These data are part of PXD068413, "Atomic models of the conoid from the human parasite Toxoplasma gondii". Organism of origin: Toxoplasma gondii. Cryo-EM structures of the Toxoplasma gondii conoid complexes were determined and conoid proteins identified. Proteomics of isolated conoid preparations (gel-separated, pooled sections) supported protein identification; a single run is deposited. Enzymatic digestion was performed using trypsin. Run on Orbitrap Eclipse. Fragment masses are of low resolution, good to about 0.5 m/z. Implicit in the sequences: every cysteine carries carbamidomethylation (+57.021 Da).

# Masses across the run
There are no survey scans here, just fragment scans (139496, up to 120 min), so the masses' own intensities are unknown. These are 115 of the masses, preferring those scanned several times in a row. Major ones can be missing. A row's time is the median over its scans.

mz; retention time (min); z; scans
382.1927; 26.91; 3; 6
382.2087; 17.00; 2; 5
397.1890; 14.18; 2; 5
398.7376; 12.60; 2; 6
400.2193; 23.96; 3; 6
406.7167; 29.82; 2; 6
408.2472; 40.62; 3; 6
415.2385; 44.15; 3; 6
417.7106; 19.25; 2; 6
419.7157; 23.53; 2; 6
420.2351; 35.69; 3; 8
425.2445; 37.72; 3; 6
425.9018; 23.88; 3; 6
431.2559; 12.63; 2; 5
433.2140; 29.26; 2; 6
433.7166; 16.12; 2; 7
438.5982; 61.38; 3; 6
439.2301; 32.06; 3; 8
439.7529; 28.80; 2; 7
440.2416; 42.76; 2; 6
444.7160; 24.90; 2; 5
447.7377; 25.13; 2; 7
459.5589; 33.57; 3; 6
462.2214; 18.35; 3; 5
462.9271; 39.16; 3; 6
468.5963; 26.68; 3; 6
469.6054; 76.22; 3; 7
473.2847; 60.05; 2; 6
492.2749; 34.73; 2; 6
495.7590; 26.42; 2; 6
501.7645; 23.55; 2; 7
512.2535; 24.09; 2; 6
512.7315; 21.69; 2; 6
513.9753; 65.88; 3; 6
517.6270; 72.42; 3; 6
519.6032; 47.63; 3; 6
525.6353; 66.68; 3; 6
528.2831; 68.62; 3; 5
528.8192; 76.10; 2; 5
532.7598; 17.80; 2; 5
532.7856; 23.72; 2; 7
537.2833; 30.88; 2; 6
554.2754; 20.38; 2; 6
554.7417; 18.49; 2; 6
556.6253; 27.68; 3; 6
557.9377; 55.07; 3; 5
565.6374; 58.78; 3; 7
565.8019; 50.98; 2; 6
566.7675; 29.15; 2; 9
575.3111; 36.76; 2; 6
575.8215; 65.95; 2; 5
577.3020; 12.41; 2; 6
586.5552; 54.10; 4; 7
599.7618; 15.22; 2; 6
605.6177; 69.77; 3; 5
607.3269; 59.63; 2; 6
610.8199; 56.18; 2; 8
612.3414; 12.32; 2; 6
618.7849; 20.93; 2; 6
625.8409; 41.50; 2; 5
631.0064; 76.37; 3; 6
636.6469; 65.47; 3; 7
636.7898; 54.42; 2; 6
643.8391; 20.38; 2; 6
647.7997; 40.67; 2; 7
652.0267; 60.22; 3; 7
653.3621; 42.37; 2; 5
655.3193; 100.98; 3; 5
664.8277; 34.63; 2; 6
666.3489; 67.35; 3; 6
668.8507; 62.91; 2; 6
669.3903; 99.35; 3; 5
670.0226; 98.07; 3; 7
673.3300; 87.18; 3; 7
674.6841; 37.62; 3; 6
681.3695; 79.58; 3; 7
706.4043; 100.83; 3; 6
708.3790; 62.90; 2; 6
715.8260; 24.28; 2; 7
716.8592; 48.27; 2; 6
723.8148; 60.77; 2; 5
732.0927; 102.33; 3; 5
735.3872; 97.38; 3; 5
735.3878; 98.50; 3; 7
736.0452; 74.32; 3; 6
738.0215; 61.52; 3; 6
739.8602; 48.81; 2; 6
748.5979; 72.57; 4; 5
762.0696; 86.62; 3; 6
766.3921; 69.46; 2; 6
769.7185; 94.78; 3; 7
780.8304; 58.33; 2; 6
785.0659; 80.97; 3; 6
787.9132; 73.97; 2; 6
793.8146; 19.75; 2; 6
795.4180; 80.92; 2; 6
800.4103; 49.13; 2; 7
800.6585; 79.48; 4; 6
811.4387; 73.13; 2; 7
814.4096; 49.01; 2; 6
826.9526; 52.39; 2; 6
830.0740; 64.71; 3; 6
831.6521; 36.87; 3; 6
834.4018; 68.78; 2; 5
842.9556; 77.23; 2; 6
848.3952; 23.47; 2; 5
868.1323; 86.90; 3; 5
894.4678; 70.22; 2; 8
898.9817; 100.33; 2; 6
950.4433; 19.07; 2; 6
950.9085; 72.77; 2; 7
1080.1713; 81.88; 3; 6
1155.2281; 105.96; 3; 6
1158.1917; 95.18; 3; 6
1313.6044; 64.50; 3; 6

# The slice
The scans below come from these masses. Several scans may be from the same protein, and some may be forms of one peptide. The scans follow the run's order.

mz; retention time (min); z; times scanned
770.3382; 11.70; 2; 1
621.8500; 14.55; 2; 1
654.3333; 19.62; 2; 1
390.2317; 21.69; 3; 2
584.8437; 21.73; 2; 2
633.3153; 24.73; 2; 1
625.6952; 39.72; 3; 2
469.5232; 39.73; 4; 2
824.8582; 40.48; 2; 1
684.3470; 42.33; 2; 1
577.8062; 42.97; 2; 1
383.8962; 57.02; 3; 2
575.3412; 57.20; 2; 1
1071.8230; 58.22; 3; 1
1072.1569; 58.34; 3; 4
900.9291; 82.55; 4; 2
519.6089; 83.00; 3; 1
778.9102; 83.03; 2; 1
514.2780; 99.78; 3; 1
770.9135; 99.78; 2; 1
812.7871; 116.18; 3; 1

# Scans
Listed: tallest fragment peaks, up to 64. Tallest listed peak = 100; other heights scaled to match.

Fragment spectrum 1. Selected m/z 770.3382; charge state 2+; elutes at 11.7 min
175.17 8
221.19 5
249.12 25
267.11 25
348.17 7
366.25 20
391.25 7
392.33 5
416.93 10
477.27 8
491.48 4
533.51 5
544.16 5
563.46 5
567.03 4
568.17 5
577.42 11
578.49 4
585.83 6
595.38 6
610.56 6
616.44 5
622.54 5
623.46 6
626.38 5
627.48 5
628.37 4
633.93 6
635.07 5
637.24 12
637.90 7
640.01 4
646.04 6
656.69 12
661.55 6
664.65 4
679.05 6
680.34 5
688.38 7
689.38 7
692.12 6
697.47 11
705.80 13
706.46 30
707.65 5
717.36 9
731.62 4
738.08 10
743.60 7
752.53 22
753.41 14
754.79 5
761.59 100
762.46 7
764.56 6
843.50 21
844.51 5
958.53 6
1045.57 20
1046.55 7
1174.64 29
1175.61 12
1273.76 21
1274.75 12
Ions assigned: precursor-18(2+) = 761.59 | y6 = 706.46 | y10 = 1174.64 | b2 = 267.11 | b2-18 = 249.12 | y11 = 1273.76 | y7 = 843.50 | y9 = 1045.57 | b3 = 366.25 | y12(2+) = 705.80 | y10 iso1 = 1175.61 | y11 iso1 = 1274.75 | y11(2+) = 637.24 | y5 = 577.42 | b6 = 697.47 | b4-18 = 477.27 | y1 = 175.17 | y3 = 391.25 | y6-17 = 689.38 | y6-18 = 688.38 | y9 iso1 = 1046.55 | y8 = 958.53 | y7 iso1 = 844.51 | y6 iso1 = 707.65 | y5 iso1 = 578.49
Call: EHVESDHESVSER (high, 99%)
Source protein: Uncharacterized protein (TGRH88_061150, A0A7J6JUK9)

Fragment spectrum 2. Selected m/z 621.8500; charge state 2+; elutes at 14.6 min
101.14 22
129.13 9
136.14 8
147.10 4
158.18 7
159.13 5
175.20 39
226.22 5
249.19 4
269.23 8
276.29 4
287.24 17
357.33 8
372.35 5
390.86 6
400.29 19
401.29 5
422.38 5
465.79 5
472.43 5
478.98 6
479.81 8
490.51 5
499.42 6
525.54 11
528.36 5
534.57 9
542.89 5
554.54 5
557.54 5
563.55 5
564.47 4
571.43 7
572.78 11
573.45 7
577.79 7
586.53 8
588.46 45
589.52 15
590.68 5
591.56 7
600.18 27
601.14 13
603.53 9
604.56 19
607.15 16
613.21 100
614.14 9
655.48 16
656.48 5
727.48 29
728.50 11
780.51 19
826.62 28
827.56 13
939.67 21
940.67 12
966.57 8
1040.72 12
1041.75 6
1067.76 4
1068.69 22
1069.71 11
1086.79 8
Ions assigned: precursor-18(2+) = 613.21 | y6 = 588.46 | y1 = 175.20 | y7-17 = 727.48 | y8-17 = 826.62 | b11 = 1068.69 | y9-17 = 939.67 | b4 = 400.29 | b3 = 287.24 | b6 = 655.48 | y6 iso1 = 589.52 | y8-17 iso1 = 827.56 | a11 = 1040.72 | y7-17 iso1 = 728.50 | b11 iso1 = 1069.71 | b3-18 = 269.23 | y11(2+) = 586.53 | y1-17 = 158.18 | y6-17 = 571.43 | b5 = 499.42 | y9(2+) = 478.98 | b2 = 159.13 | a4 = 372.35 | y8(2+) = 422.38 | b6 iso1 = 656.48 | b4 iso1 = 401.29 | y10(2+) = 542.89 | y10-17 = 1067.76
Call: ASQLVRPSTGAR (high, 99%)
Source protein: Uncharacterized protein (TGRH88_061150, A0A7J6JUK9)

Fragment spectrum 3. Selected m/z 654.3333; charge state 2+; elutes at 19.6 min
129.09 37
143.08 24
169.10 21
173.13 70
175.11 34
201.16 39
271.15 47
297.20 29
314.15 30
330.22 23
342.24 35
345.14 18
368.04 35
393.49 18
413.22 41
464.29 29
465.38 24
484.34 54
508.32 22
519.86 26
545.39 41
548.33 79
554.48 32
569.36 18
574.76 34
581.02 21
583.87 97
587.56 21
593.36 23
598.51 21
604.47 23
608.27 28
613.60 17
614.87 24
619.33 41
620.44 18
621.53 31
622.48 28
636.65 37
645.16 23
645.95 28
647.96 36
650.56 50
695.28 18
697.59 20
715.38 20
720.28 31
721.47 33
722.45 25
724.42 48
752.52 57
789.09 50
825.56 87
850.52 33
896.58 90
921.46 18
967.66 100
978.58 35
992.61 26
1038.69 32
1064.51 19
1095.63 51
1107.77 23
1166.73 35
Ions assigned: a2 = 173.13 | b2 = 201.16 | y8 = 978.58 | y1 = 175.11 | y6 = 721.47 | y9(2+) = 554.48 | y5(2+) = 297.20 | y4 = 464.29 | precursor-18(2+) = 645.16 | y5 = 593.36 | b3 = 330.22 | y9 = 1107.77 | b6 = 715.38 | b5-18 = 569.36 | y3 = 393.49
Call: SLEEQKEAFAR (high, 98%)
Source protein: Uncharacterized protein (TGRH88_061150, A0A7J6JUK9)

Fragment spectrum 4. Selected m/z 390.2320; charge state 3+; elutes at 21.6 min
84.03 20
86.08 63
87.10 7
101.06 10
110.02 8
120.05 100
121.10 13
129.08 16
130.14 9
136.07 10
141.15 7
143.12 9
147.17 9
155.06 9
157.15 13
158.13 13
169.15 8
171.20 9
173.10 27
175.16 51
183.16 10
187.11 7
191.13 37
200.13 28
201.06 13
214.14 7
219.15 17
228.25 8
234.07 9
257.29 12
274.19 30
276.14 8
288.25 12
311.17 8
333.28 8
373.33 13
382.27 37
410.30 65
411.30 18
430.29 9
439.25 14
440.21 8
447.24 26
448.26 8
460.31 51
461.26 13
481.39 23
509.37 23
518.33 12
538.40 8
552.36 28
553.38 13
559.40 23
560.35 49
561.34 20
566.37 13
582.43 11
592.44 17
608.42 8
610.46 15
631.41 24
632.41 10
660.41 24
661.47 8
Ions assigned: b4 = 410.30 | y4 = 460.31 | y1 = 175.16 | a4 = 382.27 | y2 = 274.19 | y6 = 660.41 | y5 = 559.40 | b5 = 509.37 | b4 iso1 = 411.30 | b6-18 = 592.44 | b6 = 610.46 | y4 iso1 = 461.26 | y1-18 = 157.15 | y1-17 = 158.13 | y6 iso1 = 661.47 | b3 = 311.17 | b2 = 214.14
Call: RGPVVTVGEVR (high, 99%)
Source protein: Uncharacterized protein (TGRH88_061150, A0A7J6JUK9)

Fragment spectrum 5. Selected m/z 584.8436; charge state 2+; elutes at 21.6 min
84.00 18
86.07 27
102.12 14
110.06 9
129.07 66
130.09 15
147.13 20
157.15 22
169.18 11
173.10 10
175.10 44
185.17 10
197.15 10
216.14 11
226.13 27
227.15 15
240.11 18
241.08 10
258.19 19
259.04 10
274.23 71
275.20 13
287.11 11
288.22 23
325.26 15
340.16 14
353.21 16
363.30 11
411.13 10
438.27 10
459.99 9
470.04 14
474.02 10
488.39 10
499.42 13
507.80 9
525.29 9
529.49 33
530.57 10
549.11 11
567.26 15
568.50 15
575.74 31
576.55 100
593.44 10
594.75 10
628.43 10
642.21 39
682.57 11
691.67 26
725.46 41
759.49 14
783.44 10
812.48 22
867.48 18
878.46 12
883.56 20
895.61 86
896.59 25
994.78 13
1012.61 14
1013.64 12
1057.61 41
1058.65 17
Ions assigned: b9 = 895.61 | y2 = 274.23 | a1 = 129.07 | y1 = 175.10 | precursor-18(2+) = 575.74 | b9 iso1 = 896.59 | y1-18 = 157.15 | y7 = 759.49 | y10 = 1012.61 | b9-17 = 878.46 | b2-17 = 197.15 | b6-17 = 593.44
Call: RGPVVTVGEVR (high, 98%)
Source protein: Uncharacterized protein (TGRH88_061150, A0A7J6JUK9)

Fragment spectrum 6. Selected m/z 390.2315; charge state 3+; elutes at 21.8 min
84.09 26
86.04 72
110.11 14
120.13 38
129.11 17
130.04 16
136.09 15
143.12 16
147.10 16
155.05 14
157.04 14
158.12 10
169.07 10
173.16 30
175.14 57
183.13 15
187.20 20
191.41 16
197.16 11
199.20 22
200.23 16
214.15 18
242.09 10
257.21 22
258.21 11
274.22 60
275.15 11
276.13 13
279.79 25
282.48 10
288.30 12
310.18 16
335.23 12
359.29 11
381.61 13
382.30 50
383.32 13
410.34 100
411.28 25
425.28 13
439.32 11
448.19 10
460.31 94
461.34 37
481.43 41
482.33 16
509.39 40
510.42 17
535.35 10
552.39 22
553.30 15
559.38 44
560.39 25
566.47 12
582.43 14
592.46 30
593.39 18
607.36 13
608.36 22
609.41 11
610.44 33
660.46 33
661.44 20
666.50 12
The same precursor as scan 4 and at about the same time. Recurring here: scan 4's b4, b5, b6, y1, y2, y4, y5 and y6.
Ions assigned: b4 = 410.34 | y4 = 460.31 | y2 = 274.22 | y1 = 175.14 | y5 = 559.38 | b5 = 509.39 | y4 iso1 = 461.34 | y6 = 660.46 | b6 = 610.44 | b6-18 = 592.46 | b4 iso1 = 411.28 | y2-17 = 257.21 | b2 = 214.15 | b5 iso1 = 510.42 | b2-17 = 197.16
Call: RGPVVTVGEVR (high, 99%)
Source protein: Uncharacterized protein (TGRH88_061150, A0A7J6JUK9)

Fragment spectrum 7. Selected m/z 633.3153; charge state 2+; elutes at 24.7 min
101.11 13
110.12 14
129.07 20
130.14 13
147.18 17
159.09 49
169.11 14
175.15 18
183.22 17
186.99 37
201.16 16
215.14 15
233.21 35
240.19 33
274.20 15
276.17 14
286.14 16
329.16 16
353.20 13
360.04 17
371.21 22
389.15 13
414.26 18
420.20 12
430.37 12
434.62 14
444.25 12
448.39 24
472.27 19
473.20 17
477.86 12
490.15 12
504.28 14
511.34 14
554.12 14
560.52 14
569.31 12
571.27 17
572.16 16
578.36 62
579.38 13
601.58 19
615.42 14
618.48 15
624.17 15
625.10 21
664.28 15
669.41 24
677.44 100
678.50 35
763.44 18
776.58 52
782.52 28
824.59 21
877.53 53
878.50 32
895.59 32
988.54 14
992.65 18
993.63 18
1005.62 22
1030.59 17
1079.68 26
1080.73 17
Ions assigned: y7 = 677.44 | y6 = 578.36 | y9 = 877.53 | y8 = 776.58 | a2 = 159.09 | b2 = 186.99 | y7 iso1 = 678.50 | y9 iso1 = 878.50 | y11 = 1079.68 | b4-18 = 371.21 | y1-18 = 129.07 | b5-18 = 472.27 | y10 = 992.65 | y1 = 147.18 | b6-18 = 571.27 | y11 iso1 = 1080.73 | b3 = 274.20 | y5-17 = 504.28 | b2-18 = 169.11 | y6 iso1 = 579.38 | b4 = 389.15 | b5 = 490.15
Call: DASDTVVGSSTVK (high, 99%)
Source protein: Transporter, major facilitator family protein (TGME49_235150, A0A125YY02)

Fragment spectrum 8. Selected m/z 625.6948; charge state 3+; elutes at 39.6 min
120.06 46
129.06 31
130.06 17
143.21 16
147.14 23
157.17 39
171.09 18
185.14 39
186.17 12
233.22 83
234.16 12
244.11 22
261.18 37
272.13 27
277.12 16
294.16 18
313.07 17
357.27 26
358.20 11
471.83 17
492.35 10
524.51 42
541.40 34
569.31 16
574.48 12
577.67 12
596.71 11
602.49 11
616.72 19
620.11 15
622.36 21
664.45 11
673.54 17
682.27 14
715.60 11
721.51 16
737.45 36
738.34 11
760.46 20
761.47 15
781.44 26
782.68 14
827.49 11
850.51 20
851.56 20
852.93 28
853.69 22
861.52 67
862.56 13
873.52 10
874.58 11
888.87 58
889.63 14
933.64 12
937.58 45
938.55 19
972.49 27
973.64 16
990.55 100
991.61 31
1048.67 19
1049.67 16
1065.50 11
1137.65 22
Ions assigned: y17(2+) = 888.87 | y5 = 541.40 | y1-18 = 129.06 | y16(2+) = 852.93 | y3 = 357.27 | y1 = 147.14 | b10 = 1048.67 | b2 = 171.09 | y9(2+) = 471.83 | a2 = 143.21 | b7 = 721.51 | b9 = 933.64 | y8 = 827.49
Call: VAALRPLPDDSAKPSPLK (high, 99%)
Source protein: Uncharacterized protein (TGRH88_061150, A0A7J6JUK9)

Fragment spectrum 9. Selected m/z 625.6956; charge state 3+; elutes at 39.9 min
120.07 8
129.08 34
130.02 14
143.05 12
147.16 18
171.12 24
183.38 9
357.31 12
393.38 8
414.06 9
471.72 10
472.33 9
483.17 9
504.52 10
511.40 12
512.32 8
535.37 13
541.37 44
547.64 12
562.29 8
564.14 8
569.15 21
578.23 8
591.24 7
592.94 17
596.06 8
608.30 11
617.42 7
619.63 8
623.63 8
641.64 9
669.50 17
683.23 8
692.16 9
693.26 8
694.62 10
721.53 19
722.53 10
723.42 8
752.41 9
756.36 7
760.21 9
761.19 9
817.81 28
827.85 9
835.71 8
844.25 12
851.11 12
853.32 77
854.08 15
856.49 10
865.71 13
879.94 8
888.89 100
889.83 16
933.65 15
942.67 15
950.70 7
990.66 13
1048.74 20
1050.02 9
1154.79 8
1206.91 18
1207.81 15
Same precursor as scan 8 and at about the same time. The peaks in common include scan 8's b9, b10, y1, y3, y5, y9(2+), y16(2+) and y17(2+).
Ions assigned: y17(2+) = 888.89 | y16(2+) = 853.32 | y5 = 541.37 | y1-18 = 129.08 | y15(2+) = 817.81 | b2 = 171.12 | b10 = 1048.74 | b7 = 721.53 | y1 = 147.16 | y6 = 669.50 | y17(3+) = 592.94 | y9 = 942.67 | b9 = 933.65 | b5 = 511.40 | y3 = 357.31 | b6 = 608.30 | y9(2+) = 471.72 | b15(2+) = 760.21 | y13(2+) = 683.23 | y11 = 1154.79
Call: VAALRPLPDDSAKPSPLK (high, 99%)
Source protein: Uncharacterized protein (TGRH88_061150, A0A7J6JUK9)

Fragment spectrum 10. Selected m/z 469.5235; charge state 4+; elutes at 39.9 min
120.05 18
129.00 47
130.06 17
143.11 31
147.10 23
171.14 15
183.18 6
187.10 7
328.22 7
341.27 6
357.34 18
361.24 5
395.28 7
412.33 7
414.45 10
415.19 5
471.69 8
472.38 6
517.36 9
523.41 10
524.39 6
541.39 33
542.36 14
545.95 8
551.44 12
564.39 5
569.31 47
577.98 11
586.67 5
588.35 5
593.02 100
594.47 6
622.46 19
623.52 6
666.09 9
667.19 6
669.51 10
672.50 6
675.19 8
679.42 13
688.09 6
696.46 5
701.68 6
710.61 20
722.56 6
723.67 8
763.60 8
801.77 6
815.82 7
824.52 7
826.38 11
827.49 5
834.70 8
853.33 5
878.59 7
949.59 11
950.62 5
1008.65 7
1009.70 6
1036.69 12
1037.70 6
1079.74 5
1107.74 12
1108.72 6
Same neutral mass as scan 9, at another charge and at about the same time. Recurring here: scan 9's b2, y1, y3, y5, y6 and y17(3+).
Ions assigned: y17(3+) = 593.02 | y16(3+) = 569.31 | y1-18 = 129.00 | y5 = 541.39 | a2 = 143.11 | y1 = 147.10 | y3 = 357.34 | b2 = 171.14 | y5 iso1 = 542.36 | y11(2+) = 577.98 | y5-18 = 523.41 | y6 = 669.51 | y8(2+) = 414.45 | y7-18 = 722.56 | b7(2+) = 361.24
Call: VAALRPLPDDSAKPSPLK (high, 99%)
Source protein: Uncharacterized protein (TGRH88_061150, A0A7J6JUK9)

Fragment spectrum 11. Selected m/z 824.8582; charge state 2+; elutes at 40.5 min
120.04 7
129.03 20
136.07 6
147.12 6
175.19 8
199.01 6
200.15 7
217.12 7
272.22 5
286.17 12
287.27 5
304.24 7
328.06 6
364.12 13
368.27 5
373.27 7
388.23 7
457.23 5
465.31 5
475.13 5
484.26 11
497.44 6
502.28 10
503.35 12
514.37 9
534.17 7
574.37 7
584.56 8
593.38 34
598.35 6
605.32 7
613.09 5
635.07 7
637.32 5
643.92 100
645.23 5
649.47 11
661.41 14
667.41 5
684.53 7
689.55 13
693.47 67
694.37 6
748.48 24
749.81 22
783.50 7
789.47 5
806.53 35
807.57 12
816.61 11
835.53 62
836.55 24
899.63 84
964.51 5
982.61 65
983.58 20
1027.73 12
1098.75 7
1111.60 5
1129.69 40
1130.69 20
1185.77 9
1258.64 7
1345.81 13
Ions assigned: y10 = 982.61 | y9 = 835.53 | y11 = 1129.69 | y8 = 748.48 | y9 iso1 = 836.55 | y10 iso1 = 983.58 | y11 iso1 = 1130.69 | y7 = 661.41 | y13 = 1345.81 | b3-18 = 286.17 | y5 = 503.35 | b6-18 = 649.47 | b5-18 = 502.28 | b2 or y1 = 175.19 | b4-18 = 373.27 | b3 = 304.24 | y12 = 1258.64 | y6 = 574.37 | a2 = 147.12 | y11-18 = 1111.60 | y10-18 = 964.51 | b6 = 667.41 | y2 = 272.22
Call: SSESEFFSSSAGSSPR (high, 98%)
Source protein: Uncharacterized protein (TGRH88_061150, A0A7J6JUK9)

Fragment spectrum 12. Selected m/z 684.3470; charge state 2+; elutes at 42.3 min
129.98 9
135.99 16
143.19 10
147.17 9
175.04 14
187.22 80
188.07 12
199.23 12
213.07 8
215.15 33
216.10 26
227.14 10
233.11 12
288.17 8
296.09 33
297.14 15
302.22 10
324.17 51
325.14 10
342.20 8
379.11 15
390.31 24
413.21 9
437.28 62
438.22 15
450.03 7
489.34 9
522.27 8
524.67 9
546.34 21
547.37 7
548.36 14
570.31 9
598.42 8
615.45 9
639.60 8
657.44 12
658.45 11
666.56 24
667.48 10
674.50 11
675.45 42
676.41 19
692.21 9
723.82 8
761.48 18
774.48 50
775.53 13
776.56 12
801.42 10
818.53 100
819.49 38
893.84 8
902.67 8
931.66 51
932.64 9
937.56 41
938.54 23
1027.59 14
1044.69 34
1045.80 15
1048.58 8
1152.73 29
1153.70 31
Ions assigned: nothing assigned
Call: no peptide assigned

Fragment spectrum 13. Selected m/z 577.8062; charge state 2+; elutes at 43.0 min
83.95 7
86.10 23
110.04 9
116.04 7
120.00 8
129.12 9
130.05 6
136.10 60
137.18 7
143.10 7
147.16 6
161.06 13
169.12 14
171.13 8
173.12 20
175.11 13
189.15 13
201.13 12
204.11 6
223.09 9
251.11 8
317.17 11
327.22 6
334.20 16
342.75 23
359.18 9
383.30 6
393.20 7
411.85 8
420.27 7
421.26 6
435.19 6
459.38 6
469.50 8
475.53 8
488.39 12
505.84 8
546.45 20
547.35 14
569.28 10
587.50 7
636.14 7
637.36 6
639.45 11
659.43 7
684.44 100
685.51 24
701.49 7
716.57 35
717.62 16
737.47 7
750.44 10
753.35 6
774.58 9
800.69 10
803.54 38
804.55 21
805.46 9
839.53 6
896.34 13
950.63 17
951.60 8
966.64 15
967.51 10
Ions assigned: imm(Y) = 136.10 | y9 = 803.54 | y8 = 716.57 | imm(L/I) = 86.10 | y9 iso1 = 804.55 | y6 = 546.45 | b3-18 = 334.20 | y8 iso1 = 717.62 | y10 = 966.64 | b2 = 189.15 | y3 = 317.17 | y10 iso1 = 967.51 | y1-18 = 129.12 | b10 = 951.60 | b2-18 = 171.13 | y7 = 659.43 | y1 = 147.16 | y2 = 204.11 | y5 = 459.38
Call: STYSGISAALGK (high, 99%)
Source protein: Transporter, major facilitator family protein (TGME49_235150, A0A125YY02)

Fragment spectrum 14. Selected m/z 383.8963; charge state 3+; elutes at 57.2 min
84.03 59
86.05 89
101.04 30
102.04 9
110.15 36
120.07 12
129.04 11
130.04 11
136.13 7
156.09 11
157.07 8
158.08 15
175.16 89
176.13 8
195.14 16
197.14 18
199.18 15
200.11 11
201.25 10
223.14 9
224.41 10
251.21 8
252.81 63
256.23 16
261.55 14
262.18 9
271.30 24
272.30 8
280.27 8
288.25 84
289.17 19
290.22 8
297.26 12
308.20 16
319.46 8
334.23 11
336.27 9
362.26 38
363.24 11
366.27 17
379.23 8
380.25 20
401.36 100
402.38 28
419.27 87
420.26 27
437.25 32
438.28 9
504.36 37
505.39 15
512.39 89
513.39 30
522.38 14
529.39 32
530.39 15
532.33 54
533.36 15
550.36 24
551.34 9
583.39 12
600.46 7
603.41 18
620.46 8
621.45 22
Ions assigned: y3 = 401.36 | imm(L/I) = 86.05 | y1 = 175.16 | b4-18 = 419.27 | y2 = 288.25 | b3-18 = 362.26 | imm(H) = 110.15 | b4 = 437.25 | y4 = 529.39 | y3 iso1 = 402.38 | b4-18 iso1 = 420.26 | b5 = 550.36 | b6 = 621.45 | b3 = 380.25 | b6-18 = 603.41 | b3-18 iso1 = 363.24 | b4 iso1 = 438.28 | b5 iso1 = 551.34 | y5 = 600.46
Call: ELHGLAQLLR (high, 99%)
Source protein: Uncharacterized protein (TGRH88_061150, A0A7J6JUK9)

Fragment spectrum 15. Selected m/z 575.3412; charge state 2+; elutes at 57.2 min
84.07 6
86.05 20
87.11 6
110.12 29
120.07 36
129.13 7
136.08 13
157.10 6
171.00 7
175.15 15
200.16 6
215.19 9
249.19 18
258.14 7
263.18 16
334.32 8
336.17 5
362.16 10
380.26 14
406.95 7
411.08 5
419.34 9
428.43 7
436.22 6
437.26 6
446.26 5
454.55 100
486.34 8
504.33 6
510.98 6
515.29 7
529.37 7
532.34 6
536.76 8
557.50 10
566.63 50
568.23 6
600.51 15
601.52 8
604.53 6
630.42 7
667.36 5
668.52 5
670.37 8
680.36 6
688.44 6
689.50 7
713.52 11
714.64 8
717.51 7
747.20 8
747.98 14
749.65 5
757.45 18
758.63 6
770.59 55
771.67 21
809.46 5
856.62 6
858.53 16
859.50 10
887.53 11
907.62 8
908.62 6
Same neutral mass as scan 14, at another charge and at about the same time. Shared peaks include that scan's b3, b4, y1, y4 and y5.
Ions assigned: y8(2+) = 454.55 | y7 = 770.59 | precursor-18(2+) = 566.63 | imm(H) = 110.12 | y7 iso1 = 771.67 | imm(L/I) = 86.05 | y5 = 600.51 | y1 = 175.15 | b3 = 380.26 | y6 = 713.52 | b3-18 = 362.16 | a2 = 215.19 | b4-18 = 419.34 | y8 = 907.62 | y4 = 529.37 | b5-18 = 532.34 | y8 iso1 = 908.62 | y9(2+) = 510.98 | b4 = 437.26 | y1-18 = 157.10
Call: ELHGLAQLLR (high, 99%)
Source protein: Uncharacterized protein (TGRH88_061150, A0A7J6JUK9)

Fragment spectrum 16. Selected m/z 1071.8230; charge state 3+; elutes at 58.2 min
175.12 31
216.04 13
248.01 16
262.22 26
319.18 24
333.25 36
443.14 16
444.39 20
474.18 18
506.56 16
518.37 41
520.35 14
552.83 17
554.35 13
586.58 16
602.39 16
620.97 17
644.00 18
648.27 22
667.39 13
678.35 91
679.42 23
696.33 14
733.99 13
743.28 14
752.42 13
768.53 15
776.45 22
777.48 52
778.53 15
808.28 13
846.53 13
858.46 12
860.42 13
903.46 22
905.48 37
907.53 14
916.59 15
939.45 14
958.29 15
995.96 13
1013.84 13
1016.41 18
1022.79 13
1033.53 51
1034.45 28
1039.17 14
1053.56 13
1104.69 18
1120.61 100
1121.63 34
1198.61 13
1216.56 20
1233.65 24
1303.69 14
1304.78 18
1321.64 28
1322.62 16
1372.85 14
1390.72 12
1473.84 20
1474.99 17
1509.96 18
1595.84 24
Ions assigned: y10 = 1120.61 | y6 = 678.35 | y7 = 777.48 | y9 or b10 = 1033.53 | y5 = 518.37 | y8 = 905.48 | y3 = 333.25 | y10 iso1 = 1121.63 | y1 = 175.12 | y2 = 262.22 | y11 = 1233.65 | y15 = 1595.84 | b3 = 319.18 | y6 iso1 = 679.42 | b7 = 776.45 | b6 = 648.27 | y17-18(2+) or b9-17 = 903.46 | b2 = 248.01 | y7 iso1 = 778.53 | b13 or y12-17 = 1303.69 | b14 = 1390.72
Call: SCASQNQSGIAQASVESSTSLSQQVCGQASR (high, 99%)
Source protein: Uncharacterized protein (TGRH88_061150, A0A7J6JUK9)

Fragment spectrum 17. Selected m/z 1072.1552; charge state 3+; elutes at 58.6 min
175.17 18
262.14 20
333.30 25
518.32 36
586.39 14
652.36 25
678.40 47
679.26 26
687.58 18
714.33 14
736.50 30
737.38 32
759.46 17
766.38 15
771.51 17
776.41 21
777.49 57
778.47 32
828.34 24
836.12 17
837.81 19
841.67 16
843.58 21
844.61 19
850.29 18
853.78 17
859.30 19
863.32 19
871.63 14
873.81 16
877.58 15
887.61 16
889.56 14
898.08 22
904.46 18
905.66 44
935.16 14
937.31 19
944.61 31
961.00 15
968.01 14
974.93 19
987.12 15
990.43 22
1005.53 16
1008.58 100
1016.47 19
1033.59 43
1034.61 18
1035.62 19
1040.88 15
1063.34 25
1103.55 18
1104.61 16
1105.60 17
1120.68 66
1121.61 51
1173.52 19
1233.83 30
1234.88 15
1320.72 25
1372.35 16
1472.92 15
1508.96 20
Ions assigned: y10 = 1120.68 | y7 = 777.49 | y10 iso1 = 1121.61 | y6 = 678.40 | y8 = 905.66 | y9 = 1033.59 | y5 = 518.32 | y7 iso1 = 778.47 | y11 = 1233.83 | b15-18(2+) = 736.50 | y6 iso1 = 679.26 | y3 = 333.30 | y12 = 1320.72 | b7 = 776.41 | y14 = 1508.96 | y2 = 262.14 | y16(2+) or b8 = 863.32 | b10-17 or y9-17 = 1016.47 | y9 iso1 = 1034.61 | y10-17 = 1103.55 | y1 = 175.17 | b17(2+) = 853.78 | y7-18 or b7-17 = 759.46 | a10 = 1005.53 | y11 iso1 = 1234.88
Call: SCASQNQSGIAQASVESSTSLSQQVCGQASR picked at isotope +1 (high, 98%)
Source protein: Uncharacterized protein (TGRH88_061150, A0A7J6JUK9)

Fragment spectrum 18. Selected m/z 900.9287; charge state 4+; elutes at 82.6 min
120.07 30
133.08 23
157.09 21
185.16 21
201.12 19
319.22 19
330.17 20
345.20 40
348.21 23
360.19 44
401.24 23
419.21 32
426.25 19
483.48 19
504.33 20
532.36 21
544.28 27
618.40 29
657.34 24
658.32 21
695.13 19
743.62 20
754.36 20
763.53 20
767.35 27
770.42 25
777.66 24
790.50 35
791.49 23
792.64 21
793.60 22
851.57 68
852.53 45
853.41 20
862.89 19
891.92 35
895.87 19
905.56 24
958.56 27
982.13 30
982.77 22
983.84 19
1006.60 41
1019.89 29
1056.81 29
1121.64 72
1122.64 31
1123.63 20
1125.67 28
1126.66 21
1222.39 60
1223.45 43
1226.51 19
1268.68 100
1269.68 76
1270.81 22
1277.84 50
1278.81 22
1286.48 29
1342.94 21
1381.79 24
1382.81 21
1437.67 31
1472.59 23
Ions assigned: y8 = 851.57 | y22(2+) = 1222.39 | y8 iso1 = 852.53 | y4 = 360.19 | b3 = 345.20 | imm(F) = 120.07 | y27(3+) = 982.13 | y23(2+) = 1286.48 | y28(3+) = 1019.89 | y10 = 1125.67 | y26(3+) = 958.56 | b5 = 544.28 | y6 or b6 = 657.34 | y27(2+) or b27(2+) = 1472.59 | b2 = 185.16 | a2 = 157.09 | y24(2+) = 1342.94 | y10 iso1 = 1126.66 | y7 = 754.36 | y8(2+) = 426.25 | y9(2+) = 483.48
Call: ALCAQLASTIQGFASDHQEIAYVCNPPHCVGGK picked at isotope +1 (medium, 75%); or ALCAQLASTIQGFASDHQEIAYVCN(+0.98)PPHCVGGK (very low, 10%)
Source protein: Uncharacterized protein (TGRH88_061150, A0A7J6JUK9)

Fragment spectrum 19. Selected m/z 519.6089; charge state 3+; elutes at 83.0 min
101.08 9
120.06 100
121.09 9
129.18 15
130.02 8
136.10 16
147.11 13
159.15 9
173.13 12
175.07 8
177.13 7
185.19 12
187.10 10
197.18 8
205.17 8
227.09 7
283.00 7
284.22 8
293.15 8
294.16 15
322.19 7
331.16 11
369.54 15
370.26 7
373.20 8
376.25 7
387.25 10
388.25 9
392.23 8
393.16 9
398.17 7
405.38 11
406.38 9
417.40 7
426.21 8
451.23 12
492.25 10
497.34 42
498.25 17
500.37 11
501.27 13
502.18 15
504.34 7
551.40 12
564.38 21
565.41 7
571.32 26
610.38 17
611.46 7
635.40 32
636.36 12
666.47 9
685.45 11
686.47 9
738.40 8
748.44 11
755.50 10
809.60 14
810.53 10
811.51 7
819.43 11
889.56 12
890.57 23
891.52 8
Ions assigned: b6 or b11(2+) = 497.34 | y5 = 635.40 | y4 = 564.38 | b7 = 610.38 | b9 = 809.60 | a2 = 185.19 | y5 iso1 = 636.36 | y3 = 451.23 | b9(2+) = 405.38 | y6 = 748.44 | y7 = 819.43 | b9 iso1 = 810.53 | y1 = 175.07 | b5 = 426.21 | b8 = 738.40 | b3 = 284.22 | b7 iso1 = 611.46 | y4 iso1 = 565.41 | y2 = 322.19
Call: DPAAAAIQALALEM(+15.99)R (high, 99%)
Source protein: Uncharacterized protein (TGRH88_061150, A0A7J6JUK9)

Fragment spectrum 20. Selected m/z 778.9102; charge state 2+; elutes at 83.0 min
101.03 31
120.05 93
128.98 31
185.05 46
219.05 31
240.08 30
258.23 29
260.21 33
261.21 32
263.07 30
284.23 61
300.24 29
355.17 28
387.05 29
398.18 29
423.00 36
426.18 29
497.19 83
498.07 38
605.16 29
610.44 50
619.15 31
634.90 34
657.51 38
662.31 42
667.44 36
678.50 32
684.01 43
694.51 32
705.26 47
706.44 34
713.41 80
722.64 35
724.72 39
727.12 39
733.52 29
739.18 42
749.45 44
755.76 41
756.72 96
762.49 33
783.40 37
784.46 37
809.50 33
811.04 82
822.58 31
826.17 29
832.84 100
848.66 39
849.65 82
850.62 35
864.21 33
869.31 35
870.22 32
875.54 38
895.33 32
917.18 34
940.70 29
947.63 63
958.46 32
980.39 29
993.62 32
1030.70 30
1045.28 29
The same neutral mass as scan 19, at another charge and at about the same time. The peaks in common include scan 19's b3, b5, b7 and b9.
Ions assigned: b6 = 497.19 | y8 = 947.63 | b3 = 284.23 | b7 = 610.44 | a2 = 185.05 | b9 = 809.50 | b11 = 993.62 | a5 = 398.18 | b5 = 426.18 | b4 = 355.17
Call: DPAAAAIQALALEM(+15.99)R (fairly high, 90%)
Source protein: Uncharacterized protein (TGRH88_061150, A0A7J6JUK9)

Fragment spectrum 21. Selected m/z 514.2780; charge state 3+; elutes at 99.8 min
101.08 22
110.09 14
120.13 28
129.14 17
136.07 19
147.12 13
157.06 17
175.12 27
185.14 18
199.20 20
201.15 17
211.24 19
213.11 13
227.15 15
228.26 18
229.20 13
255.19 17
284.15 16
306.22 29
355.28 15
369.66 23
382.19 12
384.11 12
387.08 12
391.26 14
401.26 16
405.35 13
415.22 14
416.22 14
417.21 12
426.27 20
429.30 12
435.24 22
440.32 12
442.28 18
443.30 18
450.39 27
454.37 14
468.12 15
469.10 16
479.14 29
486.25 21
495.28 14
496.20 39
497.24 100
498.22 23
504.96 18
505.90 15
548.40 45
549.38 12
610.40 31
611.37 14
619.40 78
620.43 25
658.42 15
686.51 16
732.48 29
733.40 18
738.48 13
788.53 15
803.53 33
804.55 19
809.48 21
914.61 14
Relative to scan 19, this peptide measures about 15.99 Da lighter. The peaks in common include that scan's b3, b5, b7, b8, b9, b9(2+) and y1. Shifted by that mass: that scan's y2 to 306.22, y3 to 435.24, y4 to 548.40, y5 to 619.40, y6 to 732.48.
Ions assigned: b6 or b11(2+) = 497.24 | y5 = 619.40 | y4 = 548.40 | y7 = 803.53 | b7 = 610.40 | y2 = 306.22 | y6 = 732.48 | y1 = 175.12 | y5 iso1 = 620.43 | b8(2+) = 369.66 | y3 = 435.24 | b9 = 809.48 | b5 = 426.27 | y7 iso1 = 804.55 | a2 = 185.14 | b3 = 284.15 | b4 = 355.28 | b7 iso1 = 611.37 | b8 = 738.48 | b9(2+) = 405.35 | b2 = 213.11 | y4 iso1 = 549.38
Call: DPAAAAIQALALEMR (high, 99%)
Source protein: Uncharacterized protein (TGRH88_061150, A0A7J6JUK9)

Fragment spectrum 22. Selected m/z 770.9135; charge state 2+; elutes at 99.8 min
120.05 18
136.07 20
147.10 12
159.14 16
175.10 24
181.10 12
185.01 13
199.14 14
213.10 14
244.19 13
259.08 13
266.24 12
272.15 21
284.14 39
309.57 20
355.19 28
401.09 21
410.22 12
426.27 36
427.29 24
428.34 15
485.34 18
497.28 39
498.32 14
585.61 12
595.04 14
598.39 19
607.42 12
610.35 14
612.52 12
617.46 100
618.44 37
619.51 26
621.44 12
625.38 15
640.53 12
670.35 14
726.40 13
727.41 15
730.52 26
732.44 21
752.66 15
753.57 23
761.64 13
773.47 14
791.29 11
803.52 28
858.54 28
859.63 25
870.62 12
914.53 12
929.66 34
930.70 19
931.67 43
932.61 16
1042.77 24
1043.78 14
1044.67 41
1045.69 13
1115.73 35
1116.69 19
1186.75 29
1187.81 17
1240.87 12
The same neutral mass as scan 21, at another charge and at about the same time. The peaks in common include scan 21's b2, b3, b4, b5, b7, y1, y6 and y7.
Ions assigned: y8 = 931.67 | y9 = 1044.67 | b6 = 497.28 | b3 = 284.14 | b5 = 426.27 | y10 = 1115.73 | y11 = 1186.75 | b4 = 355.19 | y7 = 803.52 | y1 = 175.10 | y6 = 732.44 | y10 iso1 = 1116.69 | y11 iso1 = 1187.81 | y8 iso1 = 932.61 | b6 iso1 = 498.32 | b2 = 213.10 | b7 = 610.35 | y9 iso1 = 1045.69 | y8-17 = 914.53 | b3-18 = 266.24
Call: DPAAAAIQALALEMR (high, 99%)
Source protein: Uncharacterized protein (TGRH88_061150, A0A7J6JUK9)

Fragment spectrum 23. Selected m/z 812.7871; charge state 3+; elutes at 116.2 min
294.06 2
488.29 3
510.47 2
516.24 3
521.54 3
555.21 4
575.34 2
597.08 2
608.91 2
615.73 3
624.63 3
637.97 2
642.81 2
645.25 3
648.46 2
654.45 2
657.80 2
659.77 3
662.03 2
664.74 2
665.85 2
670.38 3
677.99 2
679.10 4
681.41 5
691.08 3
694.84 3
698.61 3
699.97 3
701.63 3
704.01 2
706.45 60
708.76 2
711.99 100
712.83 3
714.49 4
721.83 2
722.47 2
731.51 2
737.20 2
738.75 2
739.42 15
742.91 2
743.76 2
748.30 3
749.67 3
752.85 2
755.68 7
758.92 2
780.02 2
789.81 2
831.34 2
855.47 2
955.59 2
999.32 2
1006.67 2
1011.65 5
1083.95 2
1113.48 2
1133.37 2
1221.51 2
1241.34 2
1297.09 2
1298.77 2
Ions assigned: nothing assigned
Call: unidentified

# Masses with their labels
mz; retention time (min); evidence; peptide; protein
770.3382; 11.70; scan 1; EHVESDHESVSER; Uncharacterized protein (A0A7J6JUK9)
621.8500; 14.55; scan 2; ASQLVRPSTGAR; Uncharacterized protein (A0A7J6JUK9)
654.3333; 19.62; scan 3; SLEEQKEAFAR; Uncharacterized protein (A0A7J6JUK9)
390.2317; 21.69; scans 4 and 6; RGPVVTVGEVR; Uncharacterized protein (A0A7J6JUK9)
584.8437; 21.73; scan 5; RGPVVTVGEVR; Uncharacterized protein (A0A7J6JUK9)
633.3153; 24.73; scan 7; DASDTVVGSSTVK; Transporter, major facilitator family protein (A0A125YY02)
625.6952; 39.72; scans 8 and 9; VAALRPLPDDSAKPSPLK; Uncharacterized protein (A0A7J6JUK9)
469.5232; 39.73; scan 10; VAALRPLPDDSAKPSPLK; Uncharacterized protein (A0A7J6JUK9)
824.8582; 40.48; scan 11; SSESEFFSSSAGSSPR; Uncharacterized protein (A0A7J6JUK9)
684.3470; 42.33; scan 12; unknown; -
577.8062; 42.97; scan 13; STYSGISAALGK; Transporter, major facilitator family protein (A0A125YY02)
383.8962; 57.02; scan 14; ELHGLAQLLR; Uncharacterized protein (A0A7J6JUK9)
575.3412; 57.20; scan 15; ELHGLAQLLR; Uncharacterized protein (A0A7J6JUK9)
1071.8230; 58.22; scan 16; SCASQNQSGIAQASVESSTSLSQQVCGQASR; Uncharacterized protein (A0A7J6JUK9)
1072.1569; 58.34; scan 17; SCASQNQSGIAQASVESSTSLSQQVCGQASR picked at isotope +1; Uncharacterized protein (A0A7J6JUK9)
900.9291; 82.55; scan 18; ALCAQLASTIQGFASDHQEIAYVCNPPHCVGGK picked at isotope +1 (uncertain); Uncharacterized protein (A0A7J6JUK9)
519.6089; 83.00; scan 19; DPAAAAIQALALEM(+15.99)R; Uncharacterized protein (A0A7J6JUK9)
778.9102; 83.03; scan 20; DPAAAAIQALALEM(+15.99)R; Uncharacterized protein (A0A7J6JUK9)
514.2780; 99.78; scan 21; DPAAAAIQALALEMR; Uncharacterized protein (A0A7J6JUK9)
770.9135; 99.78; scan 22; DPAAAAIQALALEMR; Uncharacterized protein (A0A7J6JUK9)
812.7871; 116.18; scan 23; unknown; -

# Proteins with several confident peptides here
- Scans 1, 2, 3, 4, 5, 6, 8, 9, 10, 11, 14, 15, 16, 17, 18, 19, 20, 21 and 22: 10 peptides of Uncharacterized protein (TGRH88_061150, A0A7J6JUK9). These scans cover residues 21-50, 69-83, 109-119, 144-176, 180-189, 240-250, 309-339, 375-387 and 394-409 of its 452 residues.
- Scans 7 and 13: 2 peptides of Transporter, major facilitator family protein (TGME49_235150, A0A125YY02). These scans cover residues 156-168 and 473-484 of its 563 residues.